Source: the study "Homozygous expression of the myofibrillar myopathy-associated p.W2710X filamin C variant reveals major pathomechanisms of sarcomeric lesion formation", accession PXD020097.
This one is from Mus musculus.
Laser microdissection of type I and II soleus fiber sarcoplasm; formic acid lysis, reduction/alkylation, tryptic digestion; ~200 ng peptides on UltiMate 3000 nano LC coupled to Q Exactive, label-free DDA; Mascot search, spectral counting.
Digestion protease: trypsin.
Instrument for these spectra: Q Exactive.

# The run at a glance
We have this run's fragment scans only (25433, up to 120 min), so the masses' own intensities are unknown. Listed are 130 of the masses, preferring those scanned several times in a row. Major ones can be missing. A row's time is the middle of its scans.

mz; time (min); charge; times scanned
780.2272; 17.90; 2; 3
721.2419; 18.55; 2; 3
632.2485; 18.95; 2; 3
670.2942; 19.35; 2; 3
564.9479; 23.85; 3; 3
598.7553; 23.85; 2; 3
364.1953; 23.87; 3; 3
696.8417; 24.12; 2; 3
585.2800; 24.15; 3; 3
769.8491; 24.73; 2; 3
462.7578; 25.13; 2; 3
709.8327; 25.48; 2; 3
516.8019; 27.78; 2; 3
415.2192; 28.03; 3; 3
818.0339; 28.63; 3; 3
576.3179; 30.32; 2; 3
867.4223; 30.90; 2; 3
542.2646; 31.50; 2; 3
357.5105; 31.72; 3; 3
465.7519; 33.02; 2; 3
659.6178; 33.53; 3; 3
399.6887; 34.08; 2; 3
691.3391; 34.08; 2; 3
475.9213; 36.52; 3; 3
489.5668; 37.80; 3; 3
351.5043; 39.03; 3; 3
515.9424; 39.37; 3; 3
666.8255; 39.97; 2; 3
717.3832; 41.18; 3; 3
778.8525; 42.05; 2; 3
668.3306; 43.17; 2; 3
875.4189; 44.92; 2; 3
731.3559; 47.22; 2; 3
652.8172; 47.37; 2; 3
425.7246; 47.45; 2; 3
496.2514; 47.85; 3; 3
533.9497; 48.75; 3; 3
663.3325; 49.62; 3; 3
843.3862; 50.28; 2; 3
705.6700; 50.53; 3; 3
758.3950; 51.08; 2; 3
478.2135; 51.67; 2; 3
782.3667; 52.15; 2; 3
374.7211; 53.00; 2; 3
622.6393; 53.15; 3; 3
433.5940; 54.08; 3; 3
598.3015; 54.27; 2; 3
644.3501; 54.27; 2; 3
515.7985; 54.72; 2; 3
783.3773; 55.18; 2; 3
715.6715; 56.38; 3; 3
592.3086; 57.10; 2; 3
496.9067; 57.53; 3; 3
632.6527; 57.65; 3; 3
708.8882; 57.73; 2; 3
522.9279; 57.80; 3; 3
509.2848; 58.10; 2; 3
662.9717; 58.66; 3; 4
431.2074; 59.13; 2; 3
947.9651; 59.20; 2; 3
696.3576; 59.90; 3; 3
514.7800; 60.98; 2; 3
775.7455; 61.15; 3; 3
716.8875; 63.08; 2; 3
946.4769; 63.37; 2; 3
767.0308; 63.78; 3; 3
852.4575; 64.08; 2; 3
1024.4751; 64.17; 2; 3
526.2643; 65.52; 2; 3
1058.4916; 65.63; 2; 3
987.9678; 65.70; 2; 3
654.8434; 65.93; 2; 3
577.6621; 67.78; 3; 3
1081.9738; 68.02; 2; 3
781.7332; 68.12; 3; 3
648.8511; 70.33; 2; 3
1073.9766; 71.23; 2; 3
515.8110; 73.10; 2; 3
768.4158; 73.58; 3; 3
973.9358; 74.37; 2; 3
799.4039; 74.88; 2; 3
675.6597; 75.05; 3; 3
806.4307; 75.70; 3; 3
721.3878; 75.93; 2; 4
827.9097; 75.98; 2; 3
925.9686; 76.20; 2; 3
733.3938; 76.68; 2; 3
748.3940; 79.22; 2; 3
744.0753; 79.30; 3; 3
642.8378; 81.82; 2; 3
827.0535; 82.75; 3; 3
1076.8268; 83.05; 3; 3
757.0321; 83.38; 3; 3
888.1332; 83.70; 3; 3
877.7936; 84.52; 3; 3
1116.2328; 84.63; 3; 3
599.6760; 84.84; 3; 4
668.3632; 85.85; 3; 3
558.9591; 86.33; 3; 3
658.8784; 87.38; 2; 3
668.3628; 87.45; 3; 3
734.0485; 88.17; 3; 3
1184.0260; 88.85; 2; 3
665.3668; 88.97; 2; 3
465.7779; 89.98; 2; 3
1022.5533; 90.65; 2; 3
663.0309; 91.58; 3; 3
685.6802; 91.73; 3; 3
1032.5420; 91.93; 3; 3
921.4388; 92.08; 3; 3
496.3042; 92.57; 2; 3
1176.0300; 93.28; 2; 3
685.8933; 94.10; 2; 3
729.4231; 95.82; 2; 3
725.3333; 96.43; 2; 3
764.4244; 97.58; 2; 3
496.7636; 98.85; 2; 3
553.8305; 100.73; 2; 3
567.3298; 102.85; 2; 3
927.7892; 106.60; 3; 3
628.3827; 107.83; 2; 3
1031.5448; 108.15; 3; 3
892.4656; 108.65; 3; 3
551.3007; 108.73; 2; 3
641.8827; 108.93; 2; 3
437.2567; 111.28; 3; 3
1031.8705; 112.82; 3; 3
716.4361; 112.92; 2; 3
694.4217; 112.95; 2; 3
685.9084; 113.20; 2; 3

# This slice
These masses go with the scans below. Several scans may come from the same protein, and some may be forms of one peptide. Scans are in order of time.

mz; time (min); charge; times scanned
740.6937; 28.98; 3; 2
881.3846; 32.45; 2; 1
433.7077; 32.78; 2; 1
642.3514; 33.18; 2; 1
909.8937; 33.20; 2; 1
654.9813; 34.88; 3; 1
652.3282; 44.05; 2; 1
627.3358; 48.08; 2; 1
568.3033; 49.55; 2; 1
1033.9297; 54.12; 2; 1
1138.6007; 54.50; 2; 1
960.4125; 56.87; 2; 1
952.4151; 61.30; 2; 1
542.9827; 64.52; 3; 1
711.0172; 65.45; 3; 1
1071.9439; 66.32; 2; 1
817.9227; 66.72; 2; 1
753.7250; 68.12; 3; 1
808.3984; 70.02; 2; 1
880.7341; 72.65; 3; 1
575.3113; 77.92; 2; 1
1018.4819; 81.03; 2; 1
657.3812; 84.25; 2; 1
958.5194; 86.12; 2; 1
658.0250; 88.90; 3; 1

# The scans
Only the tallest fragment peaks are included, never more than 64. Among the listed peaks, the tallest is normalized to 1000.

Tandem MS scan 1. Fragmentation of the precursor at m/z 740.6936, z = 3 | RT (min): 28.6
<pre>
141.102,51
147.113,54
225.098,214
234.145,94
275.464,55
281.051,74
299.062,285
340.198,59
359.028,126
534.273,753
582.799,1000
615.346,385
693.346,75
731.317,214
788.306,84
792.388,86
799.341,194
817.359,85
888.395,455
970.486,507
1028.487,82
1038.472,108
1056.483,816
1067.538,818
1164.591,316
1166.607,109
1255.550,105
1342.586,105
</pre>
Peak annotations: 147.11 -> y1 | 615.35 -> y5 | 970.49 -> y8 | 1067.54 -> y9 | 534.27 -> y9++ | 1164.59 -> y10 | 582.80 -> y10++ | 817.36 -> b7 | 888.40 -> b8 | 1056.48 -> b10 | 799.34 -> b7-H2O | 1038.47 -> b10-H2O | 1028.49 -> b19-H2O++ | 340.20 -> int PNK
Peptide: KEEN(+0.98)EVSAPAPPPEEPNKEK
Confidence: 80%
Protein: Myosin-binding protein C, slow-type (Mybpc1, Q6P6L5), if the peptide is right

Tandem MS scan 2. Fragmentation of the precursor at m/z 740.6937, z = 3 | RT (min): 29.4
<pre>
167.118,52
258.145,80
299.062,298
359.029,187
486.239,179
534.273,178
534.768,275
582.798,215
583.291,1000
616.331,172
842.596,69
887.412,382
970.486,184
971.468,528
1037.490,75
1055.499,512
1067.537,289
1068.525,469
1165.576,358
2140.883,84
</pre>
Peak annotations: 616.33 -> y5 | 971.47 -> y8 | 486.24 -> y8++ | 1068.53 -> y9 | 534.77 -> y9++ | 1165.58 -> y10 | 583.29 -> y10++ | 258.15 -> b2 | 887.41 -> b8 | 1055.50 -> b10 | 1037.49 -> b19++
Peptide: KEENEVSAPAPPPEEPN(+0.98)KEK
Confidence: 65%
Protein: Myosin-binding protein C, slow-type (Mybpc1, Q6P6L5), if the peptide is right

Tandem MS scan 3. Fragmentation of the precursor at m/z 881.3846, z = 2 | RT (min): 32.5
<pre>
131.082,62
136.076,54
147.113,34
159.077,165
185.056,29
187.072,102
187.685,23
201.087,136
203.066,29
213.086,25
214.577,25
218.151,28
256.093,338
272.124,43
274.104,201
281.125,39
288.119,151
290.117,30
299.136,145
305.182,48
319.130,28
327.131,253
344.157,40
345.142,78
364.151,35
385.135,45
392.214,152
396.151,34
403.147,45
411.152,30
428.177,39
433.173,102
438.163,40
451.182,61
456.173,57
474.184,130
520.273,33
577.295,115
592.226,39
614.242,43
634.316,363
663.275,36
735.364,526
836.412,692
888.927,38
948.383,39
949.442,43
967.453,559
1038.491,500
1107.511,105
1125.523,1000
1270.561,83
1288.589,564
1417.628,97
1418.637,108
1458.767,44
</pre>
Peak annotations: 147.11 -> y1 | 218.15 -> y2 | 305.18 -> y3 | 392.21 -> y4 | 520.27 -> y5 | 577.30 -> y6 | 634.32 -> y7 | 735.36 -> y8 | 836.41 -> y9 | 967.45 -> y10 | 1038.49 -> y11 | 1125.52 -> y12 | 1288.59 -> y13 | 1417.63 -> y14 | 187.07 -> b2 | 274.10 -> b3 | 345.14 -> b4 | 474.18 -> b5 | 949.44 -> y10-H2O | 1107.51 -> y12-H2O | 256.09 -> b3-H2O | 327.13 -> b4-H2O | 456.17 -> b5-H2O | 159.08 -> a2 | 185.06 -> int DS-H2O | 201.09 -> int AE | 203.07 -> int DS | 288.12 -> int SAE | 290.12 -> int SAM | 344.16 -> int TGGQ | 364.15 -> int AEY | 403.15 -> int DSAE | 451.18 -> int SAEY | 136.08 -> imm Y | 1418.64 -> y14 isotope
Peptide: ADSAEYSAMTTGGQSSAK
Confidence: 99%
Protein: Myosin-binding protein C, slow-type (Mybpc1, Q6P6L5)

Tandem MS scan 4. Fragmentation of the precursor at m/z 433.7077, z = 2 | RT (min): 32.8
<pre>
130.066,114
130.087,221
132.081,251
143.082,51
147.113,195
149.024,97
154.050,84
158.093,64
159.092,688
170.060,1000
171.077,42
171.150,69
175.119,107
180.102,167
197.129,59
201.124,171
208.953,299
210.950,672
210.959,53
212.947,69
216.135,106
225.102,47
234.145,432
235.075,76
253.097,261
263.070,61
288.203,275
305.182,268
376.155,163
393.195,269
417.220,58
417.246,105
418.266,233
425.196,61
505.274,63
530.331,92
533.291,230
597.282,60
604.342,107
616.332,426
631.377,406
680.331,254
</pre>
Peak annotations: 147.11 -> y1 | 234.15 -> y2 | 305.18 -> y3 | 418.27 -> y4 | 533.29 -> y5 | 680.33 -> y6 | 130.09 -> y1-NH3 | 216.14 -> y2-H2O | 201.12 -> y4-NH3++ | 616.33 -> y6-CH4SO | 425.20 -> p-NH3++ | 376.16 -> int M(+15.99)DL | 159.09 -> imm W
Peptide: WM(+15.99)DLASK
Confidence: 99%
Protein: Myosin-binding protein C, slow-type (Mybpc1, Q6P6L5)

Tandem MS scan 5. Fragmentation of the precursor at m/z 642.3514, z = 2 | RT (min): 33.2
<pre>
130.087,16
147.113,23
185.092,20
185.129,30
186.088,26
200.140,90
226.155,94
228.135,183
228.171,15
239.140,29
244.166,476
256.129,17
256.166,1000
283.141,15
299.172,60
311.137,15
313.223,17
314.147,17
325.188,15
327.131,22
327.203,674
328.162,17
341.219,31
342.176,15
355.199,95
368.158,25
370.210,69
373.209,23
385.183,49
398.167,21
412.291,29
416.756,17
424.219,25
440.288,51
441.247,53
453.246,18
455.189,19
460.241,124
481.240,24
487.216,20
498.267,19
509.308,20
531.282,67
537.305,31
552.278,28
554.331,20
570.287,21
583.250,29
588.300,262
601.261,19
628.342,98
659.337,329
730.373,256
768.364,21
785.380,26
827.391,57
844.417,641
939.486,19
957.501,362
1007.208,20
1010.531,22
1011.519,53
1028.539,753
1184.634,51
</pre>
Peak annotations: 147.11 -> y1 | 244.17 -> y2 | 373.21 -> y3 | 460.24 -> y4 | 531.28 -> y5 | 588.30 -> y6 | 659.34 -> y7 | 730.37 -> y8 | 844.42 -> y9 | 957.50 -> y10 | 1028.54 -> y11 | 1184.63 -> y12 | 256.17 -> b2 | 327.20 -> b3 | 440.29 -> b4 | 554.33 -> b5 | 130.09 -> y1-NH3 | 226.16 -> y2-H2O | 355.20 -> y3-H2O | 570.29 -> y6-H2O | 827.39 -> y9-NH3 | 939.49 -> y10-H2O | 1010.53 -> y11-H2O | 1011.52 -> y11-NH3 | 239.14 -> b2-NH3 | 537.31 -> b5-NH3 | 228.17 -> a2 | 412.29 -> a4 | 185.13 -> int AI | 186.09 -> int NA | 200.14 -> int K(+27.99)A-CO | 228.14 -> int K(+27.99)A | 299.17 -> int AIN | 314.15 -> int NAAG | 341.22 -> int K(+27.99)AI | 370.21 -> int AINA
Peptide: VK(+27.99)AINAAGASEPK
Confidence: 90%
Protein: Myosin-binding protein C, slow-type (Mybpc1, Q6P6L5)

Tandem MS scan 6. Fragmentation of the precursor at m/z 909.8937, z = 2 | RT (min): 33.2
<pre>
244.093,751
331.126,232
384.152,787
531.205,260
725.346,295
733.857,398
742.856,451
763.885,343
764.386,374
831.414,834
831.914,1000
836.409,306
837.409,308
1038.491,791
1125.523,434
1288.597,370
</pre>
Peak annotations: 836.41 -> y9 | 1038.49 -> y11 | 1125.52 -> y12 | 1288.60 -> y13 | 244.09 -> b2 | 331.13 -> b3 | 531.21 -> b5 | 384.15 -> b4-H2O | 837.41 -> y9 isotope
Peptide: (+57.02)-ADSAEYSAMTTGGQSSAK
Confidence: 35%
Protein: Myosin-binding protein C, slow-type (Mybpc1, Q6P6L5), if the peptide is right

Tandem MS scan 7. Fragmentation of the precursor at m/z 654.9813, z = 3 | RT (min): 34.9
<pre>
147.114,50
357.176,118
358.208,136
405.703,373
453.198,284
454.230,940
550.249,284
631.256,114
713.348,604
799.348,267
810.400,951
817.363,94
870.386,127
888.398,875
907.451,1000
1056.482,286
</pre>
Peak annotations: 147.11 -> y1 | 358.21 -> y3 | 713.35 -> y6 | 357.18 -> y6++ | 810.40 -> y7 | 405.70 -> y7++ | 907.45 -> y8 | 454.23 -> y8++ | 631.26 -> b5 | 817.36 -> b7 | 888.40 -> b8 | 1056.48 -> b10 | 799.35 -> b7-H2O | 870.39 -> b8-H2O | 453.20 -> int PPEE | 550.25 -> int PPPEE
Peptide: KEEN(+0.98)EVSAPAPPPEEPNK
Confidence: 85%
Protein: Myosin-binding protein C, slow-type (Mybpc1, Q6P6L5)

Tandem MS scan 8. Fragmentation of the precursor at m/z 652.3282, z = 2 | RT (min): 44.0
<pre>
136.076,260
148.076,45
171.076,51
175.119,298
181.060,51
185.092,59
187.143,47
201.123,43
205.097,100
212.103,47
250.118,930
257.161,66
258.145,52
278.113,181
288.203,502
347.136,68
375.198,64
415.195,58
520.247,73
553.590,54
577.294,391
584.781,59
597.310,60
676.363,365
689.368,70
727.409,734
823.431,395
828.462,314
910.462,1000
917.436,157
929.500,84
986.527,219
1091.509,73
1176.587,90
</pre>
Peak annotations: 175.12 -> y1 | 288.20 -> y2 | 727.41 -> y6 | 828.46 -> y7 | 929.50 -> y8 | 986.53 -> y9
Peptide: ESTGTTPNIDIR
Confidence: 99%
Protein: Myosin-binding protein C, slow-type (Mybpc1, Q6P6L5)

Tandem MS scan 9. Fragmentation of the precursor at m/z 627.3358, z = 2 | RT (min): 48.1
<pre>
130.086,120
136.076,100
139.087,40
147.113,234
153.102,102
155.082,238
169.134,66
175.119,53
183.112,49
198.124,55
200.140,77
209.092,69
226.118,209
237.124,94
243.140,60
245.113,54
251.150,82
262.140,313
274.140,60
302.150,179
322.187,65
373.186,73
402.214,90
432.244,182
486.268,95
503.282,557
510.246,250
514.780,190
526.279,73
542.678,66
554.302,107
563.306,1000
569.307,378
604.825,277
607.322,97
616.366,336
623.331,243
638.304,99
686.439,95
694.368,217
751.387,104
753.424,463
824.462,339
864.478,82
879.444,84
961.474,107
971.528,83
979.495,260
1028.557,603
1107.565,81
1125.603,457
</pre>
Peak annotations: 147.11 -> y1 | 262.14 -> y2 | 432.24 -> y4 | 503.28 -> y5 | 616.37 -> y6 | 753.42 -> y7 | 824.46 -> y8 | 971.53 -> y9 | 486.27 -> y9++ | 1028.56 -> y10 | 514.78 -> y10++ | 1125.60 -> y11 | 563.31 -> y11++ | 226.12 -> b2 | 638.30 -> b6 | 751.39 -> b7 | 879.44 -> b9 | 1107.57 -> b11 | 130.09 -> y1-NH3 | 245.11 -> y2-NH3 | 554.30 -> y11-H2O++ | 198.12 -> a2 | 155.08 -> int PG | 251.15 -> int HL | 302.15 -> int PGF | 322.19 -> int AHL | 373.19 -> int PGFA | 510.25 -> int PGFAH | 623.33 -> int PGFAHL
Peptide: (+57.02)-APGFAHLAGLDK
Confidence: 70%
Protein: NADH dehydrogenase [ubiquinone] iron-sulfur protein 2, mitochondrial (Ndufs2, Q91WD5), if the peptide is right

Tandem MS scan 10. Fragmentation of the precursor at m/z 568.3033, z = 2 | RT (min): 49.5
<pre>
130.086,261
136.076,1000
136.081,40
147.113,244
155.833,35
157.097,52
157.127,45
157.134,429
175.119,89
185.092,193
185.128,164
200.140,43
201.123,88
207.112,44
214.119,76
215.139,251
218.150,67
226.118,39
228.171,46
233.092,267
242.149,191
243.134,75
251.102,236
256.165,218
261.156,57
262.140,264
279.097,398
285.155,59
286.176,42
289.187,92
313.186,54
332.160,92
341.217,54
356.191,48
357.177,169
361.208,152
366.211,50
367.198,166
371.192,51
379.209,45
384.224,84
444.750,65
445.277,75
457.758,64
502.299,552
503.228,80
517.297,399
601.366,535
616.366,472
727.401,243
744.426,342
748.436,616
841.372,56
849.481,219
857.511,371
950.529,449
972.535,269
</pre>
Peak annotations: 147.11 -> y1 | 262.14 -> y2 | 361.21 -> y3 | 517.30 -> y4 | 616.37 -> y5 | 744.43 -> y6 | 857.51 -> y7 | 972.54 -> y8 | 279.10 -> b2 | 130.09 -> y1-NH3 | 727.40 -> y6-NH3 | 251.10 -> a2 | 228.17 -> int VK(+27.99)-CO | 242.15 -> int LQ | 256.17 -> int VK(+27.99) | 341.22 -> int LQV | 357.18 -> int DLQ | 371.19 -> int K(+27.99)VD | 384.22 -> int QVK(+27.99) | 136.08 -> imm Y
Peptide: YDLQVK(+27.99)VDK
Confidence: 90%
Protein: Myosin-binding protein C, slow-type (Mybpc1, Q6P6L5)

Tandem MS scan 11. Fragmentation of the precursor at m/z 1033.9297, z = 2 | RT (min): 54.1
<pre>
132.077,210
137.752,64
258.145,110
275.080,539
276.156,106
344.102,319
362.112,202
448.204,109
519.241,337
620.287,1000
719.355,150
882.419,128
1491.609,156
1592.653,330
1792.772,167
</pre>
Peak annotations: 276.16 -> y2 | 448.20 -> y4 | 519.24 -> y5 | 620.29 -> y6 | 719.36 -> y7 | 882.42 -> y8 | 1491.61 -> y13 | 1592.65 -> y14 | 1792.77 -> y16 | 275.08 -> b2 | 362.11 -> b3 | 258.15 -> y2-H2O | 344.10 -> b3-H2O
Peptide: NC(+57.02)SLTDDSEYYVTAGDEK
Confidence: 99%
Protein: Myosin-binding protein C, slow-type (Mybpc1, Q6P6L5)

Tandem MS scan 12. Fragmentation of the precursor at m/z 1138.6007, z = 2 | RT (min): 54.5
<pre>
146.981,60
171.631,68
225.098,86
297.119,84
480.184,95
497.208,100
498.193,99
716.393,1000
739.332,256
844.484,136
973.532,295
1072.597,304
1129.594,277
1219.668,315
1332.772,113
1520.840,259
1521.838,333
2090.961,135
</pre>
Peak annotations: 716.39 -> y7 | 844.48 -> y8 | 973.53 -> y9 | 1072.60 -> y10 | 1219.67 -> y11 | 1520.84 -> y14 | 225.10 -> b2-H2O | 297.12 -> b3-NH3 | 497.21 -> b5-H2O | 498.19 -> b5-NH3 | 739.33 -> b7-NH3 | 1129.59 -> p-H2O++ | 1521.84 -> y14 isotope
Peptide: QNANSQLSTLFVEKPQTGSVK
Confidence: 90%
Protein: Myosin-binding protein C, slow-type (Mybpc1, Q6P6L5)

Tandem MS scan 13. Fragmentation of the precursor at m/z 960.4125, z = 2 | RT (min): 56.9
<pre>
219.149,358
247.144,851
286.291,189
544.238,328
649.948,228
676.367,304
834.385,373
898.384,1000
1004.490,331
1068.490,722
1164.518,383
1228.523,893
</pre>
Peak annotations: 898.38 -> y8 | 1068.49 -> y10 | 1228.52 -> y11 | 247.14 -> b2 | 834.39 -> y8-CH4SO | 1004.49 -> y10-CH4SO | 1164.52 -> y11-CH4SO | 544.24 -> b5-NH3 | 219.15 -> a2
Peptide: VFAENMC(+57.02)GLSEDATM(+15.99)TK
Confidence: 90%
Protein: Myosin-binding protein C, slow-type (Mybpc1, Q6P6L5)

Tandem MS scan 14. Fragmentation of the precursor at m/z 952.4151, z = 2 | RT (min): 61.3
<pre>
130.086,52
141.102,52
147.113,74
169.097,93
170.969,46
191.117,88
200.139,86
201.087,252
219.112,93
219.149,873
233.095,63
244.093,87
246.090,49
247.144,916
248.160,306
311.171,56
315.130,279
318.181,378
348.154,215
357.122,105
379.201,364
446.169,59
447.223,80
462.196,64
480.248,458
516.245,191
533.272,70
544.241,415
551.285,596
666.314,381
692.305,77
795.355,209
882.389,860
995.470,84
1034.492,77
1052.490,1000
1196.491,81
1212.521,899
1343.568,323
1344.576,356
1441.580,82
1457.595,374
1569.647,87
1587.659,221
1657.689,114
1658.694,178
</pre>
Relative to scan 13, the neutral mass is about 15.99 Da lighter. The peaks in common include scan 13's b2. Shifted by that mass: scan 13's y8 to 882.39, y10 to 1052.49, y11 to 1212.52.
Peak annotations: 147.11 -> y1 | 248.16 -> y2 | 379.20 -> y3 | 480.25 -> y4 | 551.29 -> y5 | 666.31 -> y6 | 795.36 -> y7 | 882.39 -> y8 | 995.47 -> y9 | 1052.49 -> y10 | 1212.52 -> y11 | 1343.57 -> y12 | 1457.60 -> y13 | 1657.69 -> y15 | 247.14 -> b2 | 318.18 -> b3 | 447.22 -> b4 | 692.31 -> b6 | 130.09 -> y1-NH3 | 533.27 -> y5-H2O | 544.24 -> b5-NH3 | 219.15 -> a2 | 191.12 -> int FA-CO | 201.09 -> int AE | 219.11 -> int FA | 233.10 -> int TM | 244.09 -> int EN | 246.09 -> int NM | 315.13 -> int AEN | 348.15 -> int FAE | 446.17 -> int AENM | 462.20 -> int FAEN | 1344.58 -> y12 isotope | 1658.69 -> y15 isotope
Peptide: VFAENMC(+57.02)GLSEDATMTK
Confidence: 99%
Protein: Myosin-binding protein C, slow-type (Mybpc1, Q6P6L5)

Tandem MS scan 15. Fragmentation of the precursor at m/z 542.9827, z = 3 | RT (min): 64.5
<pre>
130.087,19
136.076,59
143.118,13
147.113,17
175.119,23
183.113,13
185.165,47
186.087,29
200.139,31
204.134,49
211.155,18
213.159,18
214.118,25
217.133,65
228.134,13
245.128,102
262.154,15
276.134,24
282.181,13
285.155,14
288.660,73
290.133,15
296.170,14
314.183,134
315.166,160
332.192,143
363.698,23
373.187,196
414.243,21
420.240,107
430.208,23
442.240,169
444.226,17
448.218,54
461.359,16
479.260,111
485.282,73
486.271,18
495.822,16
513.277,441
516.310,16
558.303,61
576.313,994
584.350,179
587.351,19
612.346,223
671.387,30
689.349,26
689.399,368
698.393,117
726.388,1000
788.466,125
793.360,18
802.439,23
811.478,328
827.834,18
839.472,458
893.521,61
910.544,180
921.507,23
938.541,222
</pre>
Peak annotations: 147.11 -> y1 | 204.13 -> y2 | 332.19 -> y3 | 479.26 -> y4 | 576.31 -> y5 | 288.66 -> y5++ | 689.40 -> y6 | 788.47 -> y7 | 442.24 -> b4 | 513.28 -> b5 | 612.35 -> b6 | 726.39 -> b7 | 363.70 -> b7++ | 839.47 -> b8 | 420.24 -> b8++ | 938.54 -> b9 | 130.09 -> y1-NH3 | 314.18 -> y3-H2O | 315.17 -> y3-NH3 | 296.17 -> b3-NH3 | 921.51 -> b9-NH3 | 414.24 -> a4 | 485.28 -> a5 | 584.35 -> a6 | 698.39 -> a7 | 811.48 -> a8 | 910.54 -> a9 | 185.17 -> int LV-CO | 186.09 -> int QG | 200.14 -> int NL-CO | 213.16 -> int LV | 214.12 -> int VN | 217.13 -> int PF-CO | 228.13 -> int NL | 245.13 -> int PF | 276.13 -> int FQ | 285.16 -> int AVN | 373.19 -> int PFQ | 430.21 -> int PFQG | 486.27 -> int IPFQ
Peptide: RVGEAVNLVIPFQGK
Confidence: 99%
Protein: Myosin-binding protein C, slow-type (Mybpc1, Q6P6L5)

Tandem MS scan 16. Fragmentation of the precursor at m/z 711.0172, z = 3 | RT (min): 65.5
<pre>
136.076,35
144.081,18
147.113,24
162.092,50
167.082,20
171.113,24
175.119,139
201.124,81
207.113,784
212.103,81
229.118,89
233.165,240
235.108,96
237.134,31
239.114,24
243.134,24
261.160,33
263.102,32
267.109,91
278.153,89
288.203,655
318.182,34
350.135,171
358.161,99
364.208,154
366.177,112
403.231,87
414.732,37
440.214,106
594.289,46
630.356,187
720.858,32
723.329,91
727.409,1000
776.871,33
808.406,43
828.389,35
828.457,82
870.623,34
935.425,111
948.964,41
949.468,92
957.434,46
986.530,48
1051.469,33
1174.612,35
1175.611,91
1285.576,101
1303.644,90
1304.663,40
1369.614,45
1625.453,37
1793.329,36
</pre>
Compared with scan 8, the neutral mass is about 827.39 Da heavier. Shared peaks include scan 8's y1, y2, y6, y7 and y9.
Peak annotations: 175.12 -> y1 | 288.20 -> y2 | 403.23 -> y3 | 630.36 -> y5 | 727.41 -> y6 | 364.21 -> y6++ | 828.46 -> y7 | 414.73 -> y7++ | 986.53 -> y9 | 1174.61 -> y11 | 1303.64 -> y12 | 720.86 -> y13++ | 948.96 -> y17++ | 235.11 -> b2 | 350.14 -> b3 | 828.39 -> b7 | 957.43 -> b8 | 1285.58 -> b12-H2O | 207.11 -> a2 | 201.12 -> int DL-CO | 212.10 -> int PN | 229.12 -> int DL | 237.13 -> int VH | 239.11 -> int HE-CO | 243.13 -> int LE | 263.10 -> int FD | 267.11 -> int HE | 358.16 -> int DLE | 366.18 -> int EVH | 440.21 -> int PNID | 949.47 -> y17++ isotope
Peptide: SFDLEVHESTGTTPNIDIR
Confidence: 99%
Protein: Myosin-binding protein C, slow-type (Mybpc1, Q6P6L5)

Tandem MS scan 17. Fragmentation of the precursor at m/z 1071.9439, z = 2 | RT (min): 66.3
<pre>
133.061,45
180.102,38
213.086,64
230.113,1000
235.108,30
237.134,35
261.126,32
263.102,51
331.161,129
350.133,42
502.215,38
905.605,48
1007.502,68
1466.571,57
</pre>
Peak annotations: 133.06 -> y1 | 230.11 -> y2 | 331.16 -> y3 | 263.10 -> b2 | 350.13 -> b3 | 213.09 -> y2-NH3 | 235.11 -> a2 | 237.13 -> int VH
Peptide: FDSC(+57.02)SFDLEVHESTGTTPN
Confidence: 85%
Protein: Myosin-binding protein C, slow-type (Mybpc1, Q6P6L5)

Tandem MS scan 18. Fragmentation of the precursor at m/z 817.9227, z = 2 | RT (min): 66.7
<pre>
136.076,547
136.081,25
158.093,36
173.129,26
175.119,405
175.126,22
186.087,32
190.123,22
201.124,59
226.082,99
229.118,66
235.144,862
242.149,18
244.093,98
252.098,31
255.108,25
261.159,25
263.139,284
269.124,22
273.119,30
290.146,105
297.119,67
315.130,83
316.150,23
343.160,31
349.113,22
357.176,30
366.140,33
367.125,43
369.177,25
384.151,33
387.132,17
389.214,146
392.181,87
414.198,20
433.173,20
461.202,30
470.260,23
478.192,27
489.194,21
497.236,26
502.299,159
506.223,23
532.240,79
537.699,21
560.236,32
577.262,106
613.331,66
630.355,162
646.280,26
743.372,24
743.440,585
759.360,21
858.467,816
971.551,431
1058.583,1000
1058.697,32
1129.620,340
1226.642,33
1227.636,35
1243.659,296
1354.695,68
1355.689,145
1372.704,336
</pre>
Peak annotations: 175.12 -> y1 | 290.15 -> y2 | 389.21 -> y3 | 502.30 -> y4 | 630.36 -> y5 | 743.44 -> y6 | 858.47 -> y7 | 971.55 -> y8 | 1058.58 -> y9 | 1129.62 -> y10 | 1243.66 -> y11 | 1372.70 -> y12 | 263.14 -> b2 | 392.18 -> b3 | 506.22 -> b4 | 577.26 -> b5 | 158.09 -> y1-NH3 | 273.12 -> y2-NH3 | 613.33 -> y5-NH3 | 1226.64 -> y11-NH3 | 1354.70 -> y12-H2O | 1355.69 -> y12-NH3 | 489.19 -> b4-NH3 | 560.24 -> b5-NH3 | 646.28 -> b6-H2O | 759.36 -> b7-H2O | 235.14 -> a2 | 173.13 -> int SI-CO | 186.09 -> int NA | 201.12 -> int SI | 226.08 -> int EN-H2O | 229.12 -> int VE | 242.15 -> int IQ | 244.09 -> int EN | 297.12 -> int ENA-H2O | 315.13 -> int ENA | 316.15 -> int SID | 343.16 -> int VEN | 357.18 -> int DIQ | 414.20 -> int VENA | 470.26 -> int IDIQ | 136.08 -> imm Y | 1227.64 -> y11-NH3 isotope
Peptide: YVENASIDIQIVDR
Confidence: 99%
Protein: Myosin-binding protein C, slow-type (Mybpc1, Q6P6L5)

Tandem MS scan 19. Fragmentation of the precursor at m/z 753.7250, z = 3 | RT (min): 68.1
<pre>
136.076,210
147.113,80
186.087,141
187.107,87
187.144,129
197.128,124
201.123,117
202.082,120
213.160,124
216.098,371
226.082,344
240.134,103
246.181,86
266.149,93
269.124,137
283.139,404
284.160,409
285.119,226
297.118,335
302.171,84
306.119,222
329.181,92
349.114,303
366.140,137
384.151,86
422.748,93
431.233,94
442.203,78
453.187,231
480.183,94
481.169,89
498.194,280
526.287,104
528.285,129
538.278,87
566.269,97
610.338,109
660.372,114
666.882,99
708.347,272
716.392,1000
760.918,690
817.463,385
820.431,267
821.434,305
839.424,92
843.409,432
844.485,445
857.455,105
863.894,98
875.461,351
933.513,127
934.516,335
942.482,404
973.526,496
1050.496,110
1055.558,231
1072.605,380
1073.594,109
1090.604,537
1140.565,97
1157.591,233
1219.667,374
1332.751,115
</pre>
Compared with scan 12, this peptide measures about 17.03 Da lighter. The peaks in common include that scan's y7, y8, y9, y10 and y11.
Peak annotations: 147.11 -> y1 | 246.18 -> y2 | 716.39 -> y7 | 844.49 -> y8 | 422.75 -> y8++ | 973.53 -> y9 | 1072.61 -> y10 | 1219.67 -> y11 | 610.34 -> y11++ | 1332.75 -> y12 | 666.88 -> y12++ | 760.92 -> y14++ | 817.46 -> y15++ | 226.08 -> b2 | 297.12 -> b3 | 498.19 -> b5 | 187.11 -> y4-NH3++ | 528.29 -> y10-NH3++ | 480.18 -> b5-H2O | 481.17 -> b5-NH3 | 269.12 -> a3 | 186.09 -> int NA | 201.12 -> int LS | 202.08 -> int NS | 216.10 -> int SQ | 284.16 -> int LST-H2O | 302.17 -> int LST | 329.18 -> int SQL
Peptide: (-17.03)-QNANSQLSTLFVEKPQTGSVK
Confidence: 99%
Protein: Myosin-binding protein C, slow-type (Mybpc1, Q6P6L5)

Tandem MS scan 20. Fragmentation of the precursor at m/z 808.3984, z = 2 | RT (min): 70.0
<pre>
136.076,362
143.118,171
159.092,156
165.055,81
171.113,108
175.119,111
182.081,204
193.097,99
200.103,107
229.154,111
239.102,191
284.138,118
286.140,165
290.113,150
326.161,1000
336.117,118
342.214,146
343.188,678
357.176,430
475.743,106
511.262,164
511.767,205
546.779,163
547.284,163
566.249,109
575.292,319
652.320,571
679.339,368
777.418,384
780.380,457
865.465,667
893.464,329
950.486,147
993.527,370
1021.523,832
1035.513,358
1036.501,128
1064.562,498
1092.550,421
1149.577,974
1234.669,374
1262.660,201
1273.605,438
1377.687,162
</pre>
Peak annotations: 182.08 -> y1 | 239.10 -> y2 | 1273.61 -> y13 | 343.19 -> b2 | 652.32 -> b5 | 780.38 -> b6 | 893.46 -> b7 | 950.49 -> b8 | 475.74 -> b8++ | 1021.52 -> b9 | 511.26 -> b9++ | 1092.55 -> b10 | 546.78 -> b10++ | 1149.58 -> b11 | 575.29 -> b11++ | 1262.66 -> b12 | 1377.69 -> b13 | 336.12 -> y3-H2O | 326.16 -> b2-NH3 | 865.47 -> a7 | 993.53 -> a9 | 1064.56 -> a10 | 1234.67 -> a12 | 143.12 -> int IG-CO | 171.11 -> int IG | 200.10 -> int GAA | 286.14 -> int GLD | 357.18 -> int DQI | 136.08 -> imm Y | 159.09 -> imm W | 511.77 -> b9++ isotope | 547.28 -> b10++ isotope
Peptide: WRPPDQIGAAGLDGY
Confidence: 99%
Protein: Myosin-binding protein C, slow-type (Mybpc1, Q6P6L5)

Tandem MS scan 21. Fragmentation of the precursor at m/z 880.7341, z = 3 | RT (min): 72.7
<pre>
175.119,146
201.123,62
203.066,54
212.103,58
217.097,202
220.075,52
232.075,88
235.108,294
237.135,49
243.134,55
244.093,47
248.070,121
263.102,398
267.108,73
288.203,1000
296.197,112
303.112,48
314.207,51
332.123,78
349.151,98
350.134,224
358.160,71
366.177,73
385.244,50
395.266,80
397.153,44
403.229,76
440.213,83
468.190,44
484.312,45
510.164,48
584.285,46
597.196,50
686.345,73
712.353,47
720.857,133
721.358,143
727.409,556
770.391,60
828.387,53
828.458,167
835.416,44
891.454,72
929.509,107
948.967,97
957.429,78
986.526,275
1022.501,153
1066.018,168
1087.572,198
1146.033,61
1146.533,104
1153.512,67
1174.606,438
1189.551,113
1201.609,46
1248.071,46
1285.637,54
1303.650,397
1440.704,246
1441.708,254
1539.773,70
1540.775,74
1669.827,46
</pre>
Against scan 17, the neutral mass is about 497.31 Da heavier. Shared peaks include that scan's b2 and b3. Moved by the same mass: that scan's y2 to 727.41 (y6 here), y3 to 828.46 (y7 here).
Peak annotations: 175.12 -> y1 | 288.20 -> y2 | 403.23 -> y3 | 727.41 -> y6 | 828.46 -> y7 | 929.51 -> y8 | 986.53 -> y9 | 1087.57 -> y10 | 1174.61 -> y11 | 1303.65 -> y12 | 1440.70 -> y13 | 720.86 -> y13++ | 1539.77 -> y14 | 770.39 -> y14++ | 891.45 -> y16++ | 948.97 -> y17++ | 1022.50 -> y18++ | 1066.02 -> y19++ | 1146.03 -> y20++ | 1189.55 -> y21++ | 263.10 -> b2 | 350.13 -> b3 | 510.16 -> b4 | 597.20 -> b5 | 1285.64 -> y12-H2O | 332.12 -> b3-H2O | 235.11 -> a2 | 203.07 -> int DS | 212.10 -> int PN | 220.08 -> int SC(+57.02)-CO | 237.14 -> int VH | 243.13 -> int LE | 248.07 -> int SC(+57.02) | 267.11 -> int HE | 358.16 -> int DLE | 366.18 -> int EVH | 440.21 -> int PNID | 721.36 -> y13++ isotope | 1146.53 -> y20++ isotope | 1441.71 -> y13 isotope | 1540.78 -> y14 isotope
Peptide: FDSC(+57.02)SFDLEVHESTGTTPNIDIR
Confidence: 99%
Protein: Myosin-binding protein C, slow-type (Mybpc1, Q6P6L5)

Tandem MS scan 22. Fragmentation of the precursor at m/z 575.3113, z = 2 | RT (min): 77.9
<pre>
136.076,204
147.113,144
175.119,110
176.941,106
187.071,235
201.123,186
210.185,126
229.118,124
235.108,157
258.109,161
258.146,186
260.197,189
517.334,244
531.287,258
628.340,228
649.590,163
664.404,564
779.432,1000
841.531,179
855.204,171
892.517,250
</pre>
Peak annotations: 147.11 -> y1 | 260.20 -> y2 | 517.33 -> y5 | 664.40 -> y6 | 779.43 -> y7 | 892.52 -> y8 | 258.11 -> b3 | 187.07 -> int GE | 201.12 -> int LD-CO | 229.12 -> int LD | 235.11 -> int FS | 258.15 -> int SGL
Peptide: AGELDFSGLLK
Confidence: 99%
Protein: Myosin-binding protein C, slow-type (Mybpc1, Q6P6L5)

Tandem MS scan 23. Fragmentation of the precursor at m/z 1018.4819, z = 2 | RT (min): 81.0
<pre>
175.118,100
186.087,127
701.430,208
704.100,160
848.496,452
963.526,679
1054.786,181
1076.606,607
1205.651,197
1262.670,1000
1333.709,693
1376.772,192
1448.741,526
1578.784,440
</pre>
Peak annotations: 175.12 -> y1 | 701.43 -> y6 | 848.50 -> y7 | 963.53 -> y8 | 1076.61 -> y9 | 1205.65 -> y10 | 1262.67 -> y11 | 1333.71 -> y12 | 1448.74 -> y13 | 186.09 -> int GQ
Peptide: SGEGQEDAGELDFSGLLK(+27.99)R
Confidence: 85%
Protein: Myosin-binding protein C, slow-type (Mybpc1, Q6P6L5)

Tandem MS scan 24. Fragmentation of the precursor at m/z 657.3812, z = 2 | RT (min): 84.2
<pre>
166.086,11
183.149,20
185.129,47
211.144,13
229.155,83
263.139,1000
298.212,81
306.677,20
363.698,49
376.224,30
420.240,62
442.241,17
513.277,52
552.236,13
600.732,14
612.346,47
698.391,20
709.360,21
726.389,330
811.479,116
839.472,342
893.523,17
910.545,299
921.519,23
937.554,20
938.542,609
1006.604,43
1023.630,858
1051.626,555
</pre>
Against scan 15, the neutral mass is about 313.18 Da lighter. Shared peaks include that scan's b4, b5, b6, b7, b7++, b8, b8++ and b9. Moved by the same mass: that scan's y4 to 166.09 (y1 here), y5 to 263.14 (y2 here), y6 to 376.22 (y3 here).
Peak annotations: 166.09 -> y1 | 263.14 -> y2 | 376.22 -> y3 | 442.24 -> b4 | 513.28 -> b5 | 612.35 -> b6 | 306.68 -> b6++ | 726.39 -> b7 | 363.70 -> b7++ | 839.47 -> b8 | 420.24 -> b8++ | 938.54 -> b9 | 1051.63 -> b10 | 709.36 -> b7-NH3 | 921.52 -> b9-NH3 | 698.39 -> a7 | 811.48 -> a8 | 910.55 -> a9 | 1023.63 -> a10 | 183.15 -> int IP-CO | 211.14 -> int IP
Peptide: RVGEAVNLVIPF
Confidence: 99%
Protein: Myosin-binding protein C, slow-type (Mybpc1, Q6P6L5)

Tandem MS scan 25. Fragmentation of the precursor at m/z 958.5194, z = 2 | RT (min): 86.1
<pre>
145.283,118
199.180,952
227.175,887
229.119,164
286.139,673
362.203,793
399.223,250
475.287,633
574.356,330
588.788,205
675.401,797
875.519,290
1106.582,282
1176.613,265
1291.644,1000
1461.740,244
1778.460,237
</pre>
Peak annotations: 362.20 -> y4 | 475.29 -> y5 | 574.36 -> y6 | 675.40 -> y7 | 875.52 -> y9 | 1176.61 -> y12 | 1291.64 -> y13 | 1461.74 -> y15 | 227.18 -> b2 | 199.18 -> a2 | 229.12 -> int LD | 286.14 -> int LDG | 399.22 -> int ILDG
Peptide: IILDGLDADN(+0.98)TVTVIAGSK
Confidence: 95%
Protein: Myosin-binding protein C, slow-type (Mybpc1, Q6P6L5)

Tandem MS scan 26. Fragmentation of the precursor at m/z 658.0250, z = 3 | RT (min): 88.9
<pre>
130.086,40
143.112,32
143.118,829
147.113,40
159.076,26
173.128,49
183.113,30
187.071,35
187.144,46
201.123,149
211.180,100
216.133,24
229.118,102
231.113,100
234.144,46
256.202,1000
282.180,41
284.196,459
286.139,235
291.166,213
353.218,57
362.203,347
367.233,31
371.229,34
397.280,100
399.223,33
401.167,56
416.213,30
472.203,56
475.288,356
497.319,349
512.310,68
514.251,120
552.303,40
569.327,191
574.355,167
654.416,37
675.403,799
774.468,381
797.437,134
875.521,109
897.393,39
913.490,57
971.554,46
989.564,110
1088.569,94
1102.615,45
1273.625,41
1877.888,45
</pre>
Against scan 25, the neutral mass is about 56.03 Da heavier. Shared peaks include that scan's y4, y5, y6, y7 and y9.
Peak annotations: 147.11 -> y1 | 234.14 -> y2 | 291.17 -> y3 | 362.20 -> y4 | 475.29 -> y5 | 574.36 -> y6 | 675.40 -> y7 | 774.47 -> y8 | 875.52 -> y9 | 989.56 -> y10 | 284.20 -> b2 | 397.28 -> b3 | 512.31 -> b4 | 569.33 -> b5 | 797.44 -> b7 | 130.09 -> y1-NH3 | 216.13 -> y2-H2O | 971.55 -> y10-H2O | 1273.63 -> y13-NH3 | 143.12 -> a1 | 256.20 -> a2 | 159.08 -> int DA-CO | 173.13 -> int TV-CO | 183.11 -> int TV-H2O | 187.07 -> int DA | 201.12 -> int TV | 229.12 -> int LD | 286.14 -> int LDG | 399.22 -> int ILDG | 401.17 -> int DGLD | 416.21 -> int NTVT
Peptide: (+57.02)-IILDGLDADNTVTVIAGSK
Confidence: 70%
Protein: Myosin-binding protein C, slow-type (Mybpc1, Q6P6L5), if the peptide is right

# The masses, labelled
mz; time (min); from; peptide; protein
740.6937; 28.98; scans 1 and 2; KEEN(+0.98)EVSAPAPPPEEPNKEK (uncertain); Mybpc1, if the peptide is right
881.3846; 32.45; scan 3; ADSAEYSAMTTGGQSSAK; Mybpc1
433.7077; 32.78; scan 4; WM(+15.99)DLASK; Mybpc1
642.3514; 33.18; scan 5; VK(+27.99)AINAAGASEPK; Mybpc1
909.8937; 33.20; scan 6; (+57.02)-ADSAEYSAMTTGGQSSAK (only a guess); Mybpc1, if the peptide is right
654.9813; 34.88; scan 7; KEEN(+0.98)EVSAPAPPPEEPNK; Mybpc1
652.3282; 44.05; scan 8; ESTGTTPNIDIR; Mybpc1
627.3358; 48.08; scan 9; (+57.02)-APGFAHLAGLDK (uncertain); Ndufs2, if the peptide is right
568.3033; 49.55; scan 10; YDLQVK(+27.99)VDK; Mybpc1
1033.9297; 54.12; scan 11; NC(+57.02)SLTDDSEYYVTAGDEK; Mybpc1
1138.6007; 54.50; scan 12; QNANSQLSTLFVEKPQTGSVK; Mybpc1
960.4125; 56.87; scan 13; VFAENMC(+57.02)GLSEDATM(+15.99)TK; Mybpc1
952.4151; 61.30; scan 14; VFAENMC(+57.02)GLSEDATMTK; Mybpc1
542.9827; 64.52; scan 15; RVGEAVNLVIPFQGK; Mybpc1
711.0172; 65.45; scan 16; SFDLEVHESTGTTPNIDIR; Mybpc1
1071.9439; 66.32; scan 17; FDSC(+57.02)SFDLEVHESTGTTPN; Mybpc1
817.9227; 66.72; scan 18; YVENASIDIQIVDR; Mybpc1
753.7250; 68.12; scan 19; (-17.03)-QNANSQLSTLFVEKPQTGSVK; Mybpc1
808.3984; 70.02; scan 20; WRPPDQIGAAGLDGY; Mybpc1
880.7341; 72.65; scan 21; FDSC(+57.02)SFDLEVHESTGTTPNIDIR; Mybpc1
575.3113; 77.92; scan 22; AGELDFSGLLK; Mybpc1
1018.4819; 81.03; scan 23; SGEGQEDAGELDFSGLLK(+27.99)R; Mybpc1
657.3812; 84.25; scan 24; RVGEAVNLVIPF; Mybpc1
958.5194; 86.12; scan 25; IILDGLDADN(+0.98)TVTVIAGSK; Mybpc1
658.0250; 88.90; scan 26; (+57.02)-IILDGLDADNTVTVIAGSK (uncertain); Mybpc1, if the peptide is right

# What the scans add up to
- Scans 3, 4, 5, 7, 8, 10, 11, 12, 13, 14, 15, 16, 17, 18, 19, 20, 21, 22, 23, 24 and 25: 19 peptides of Myosin-binding protein C, slow-type (Mybpc1, Q6P6L5). These scans cover residues 7-24, 51-71, 100-106, 151-173, 179-197, 314-331, 409-426, 525-543, 739-753, 793-805, 835-849, 892-914 and 988-1004 of its 1124 residues. Scans 1, 2, 6 and 26 may belong here too.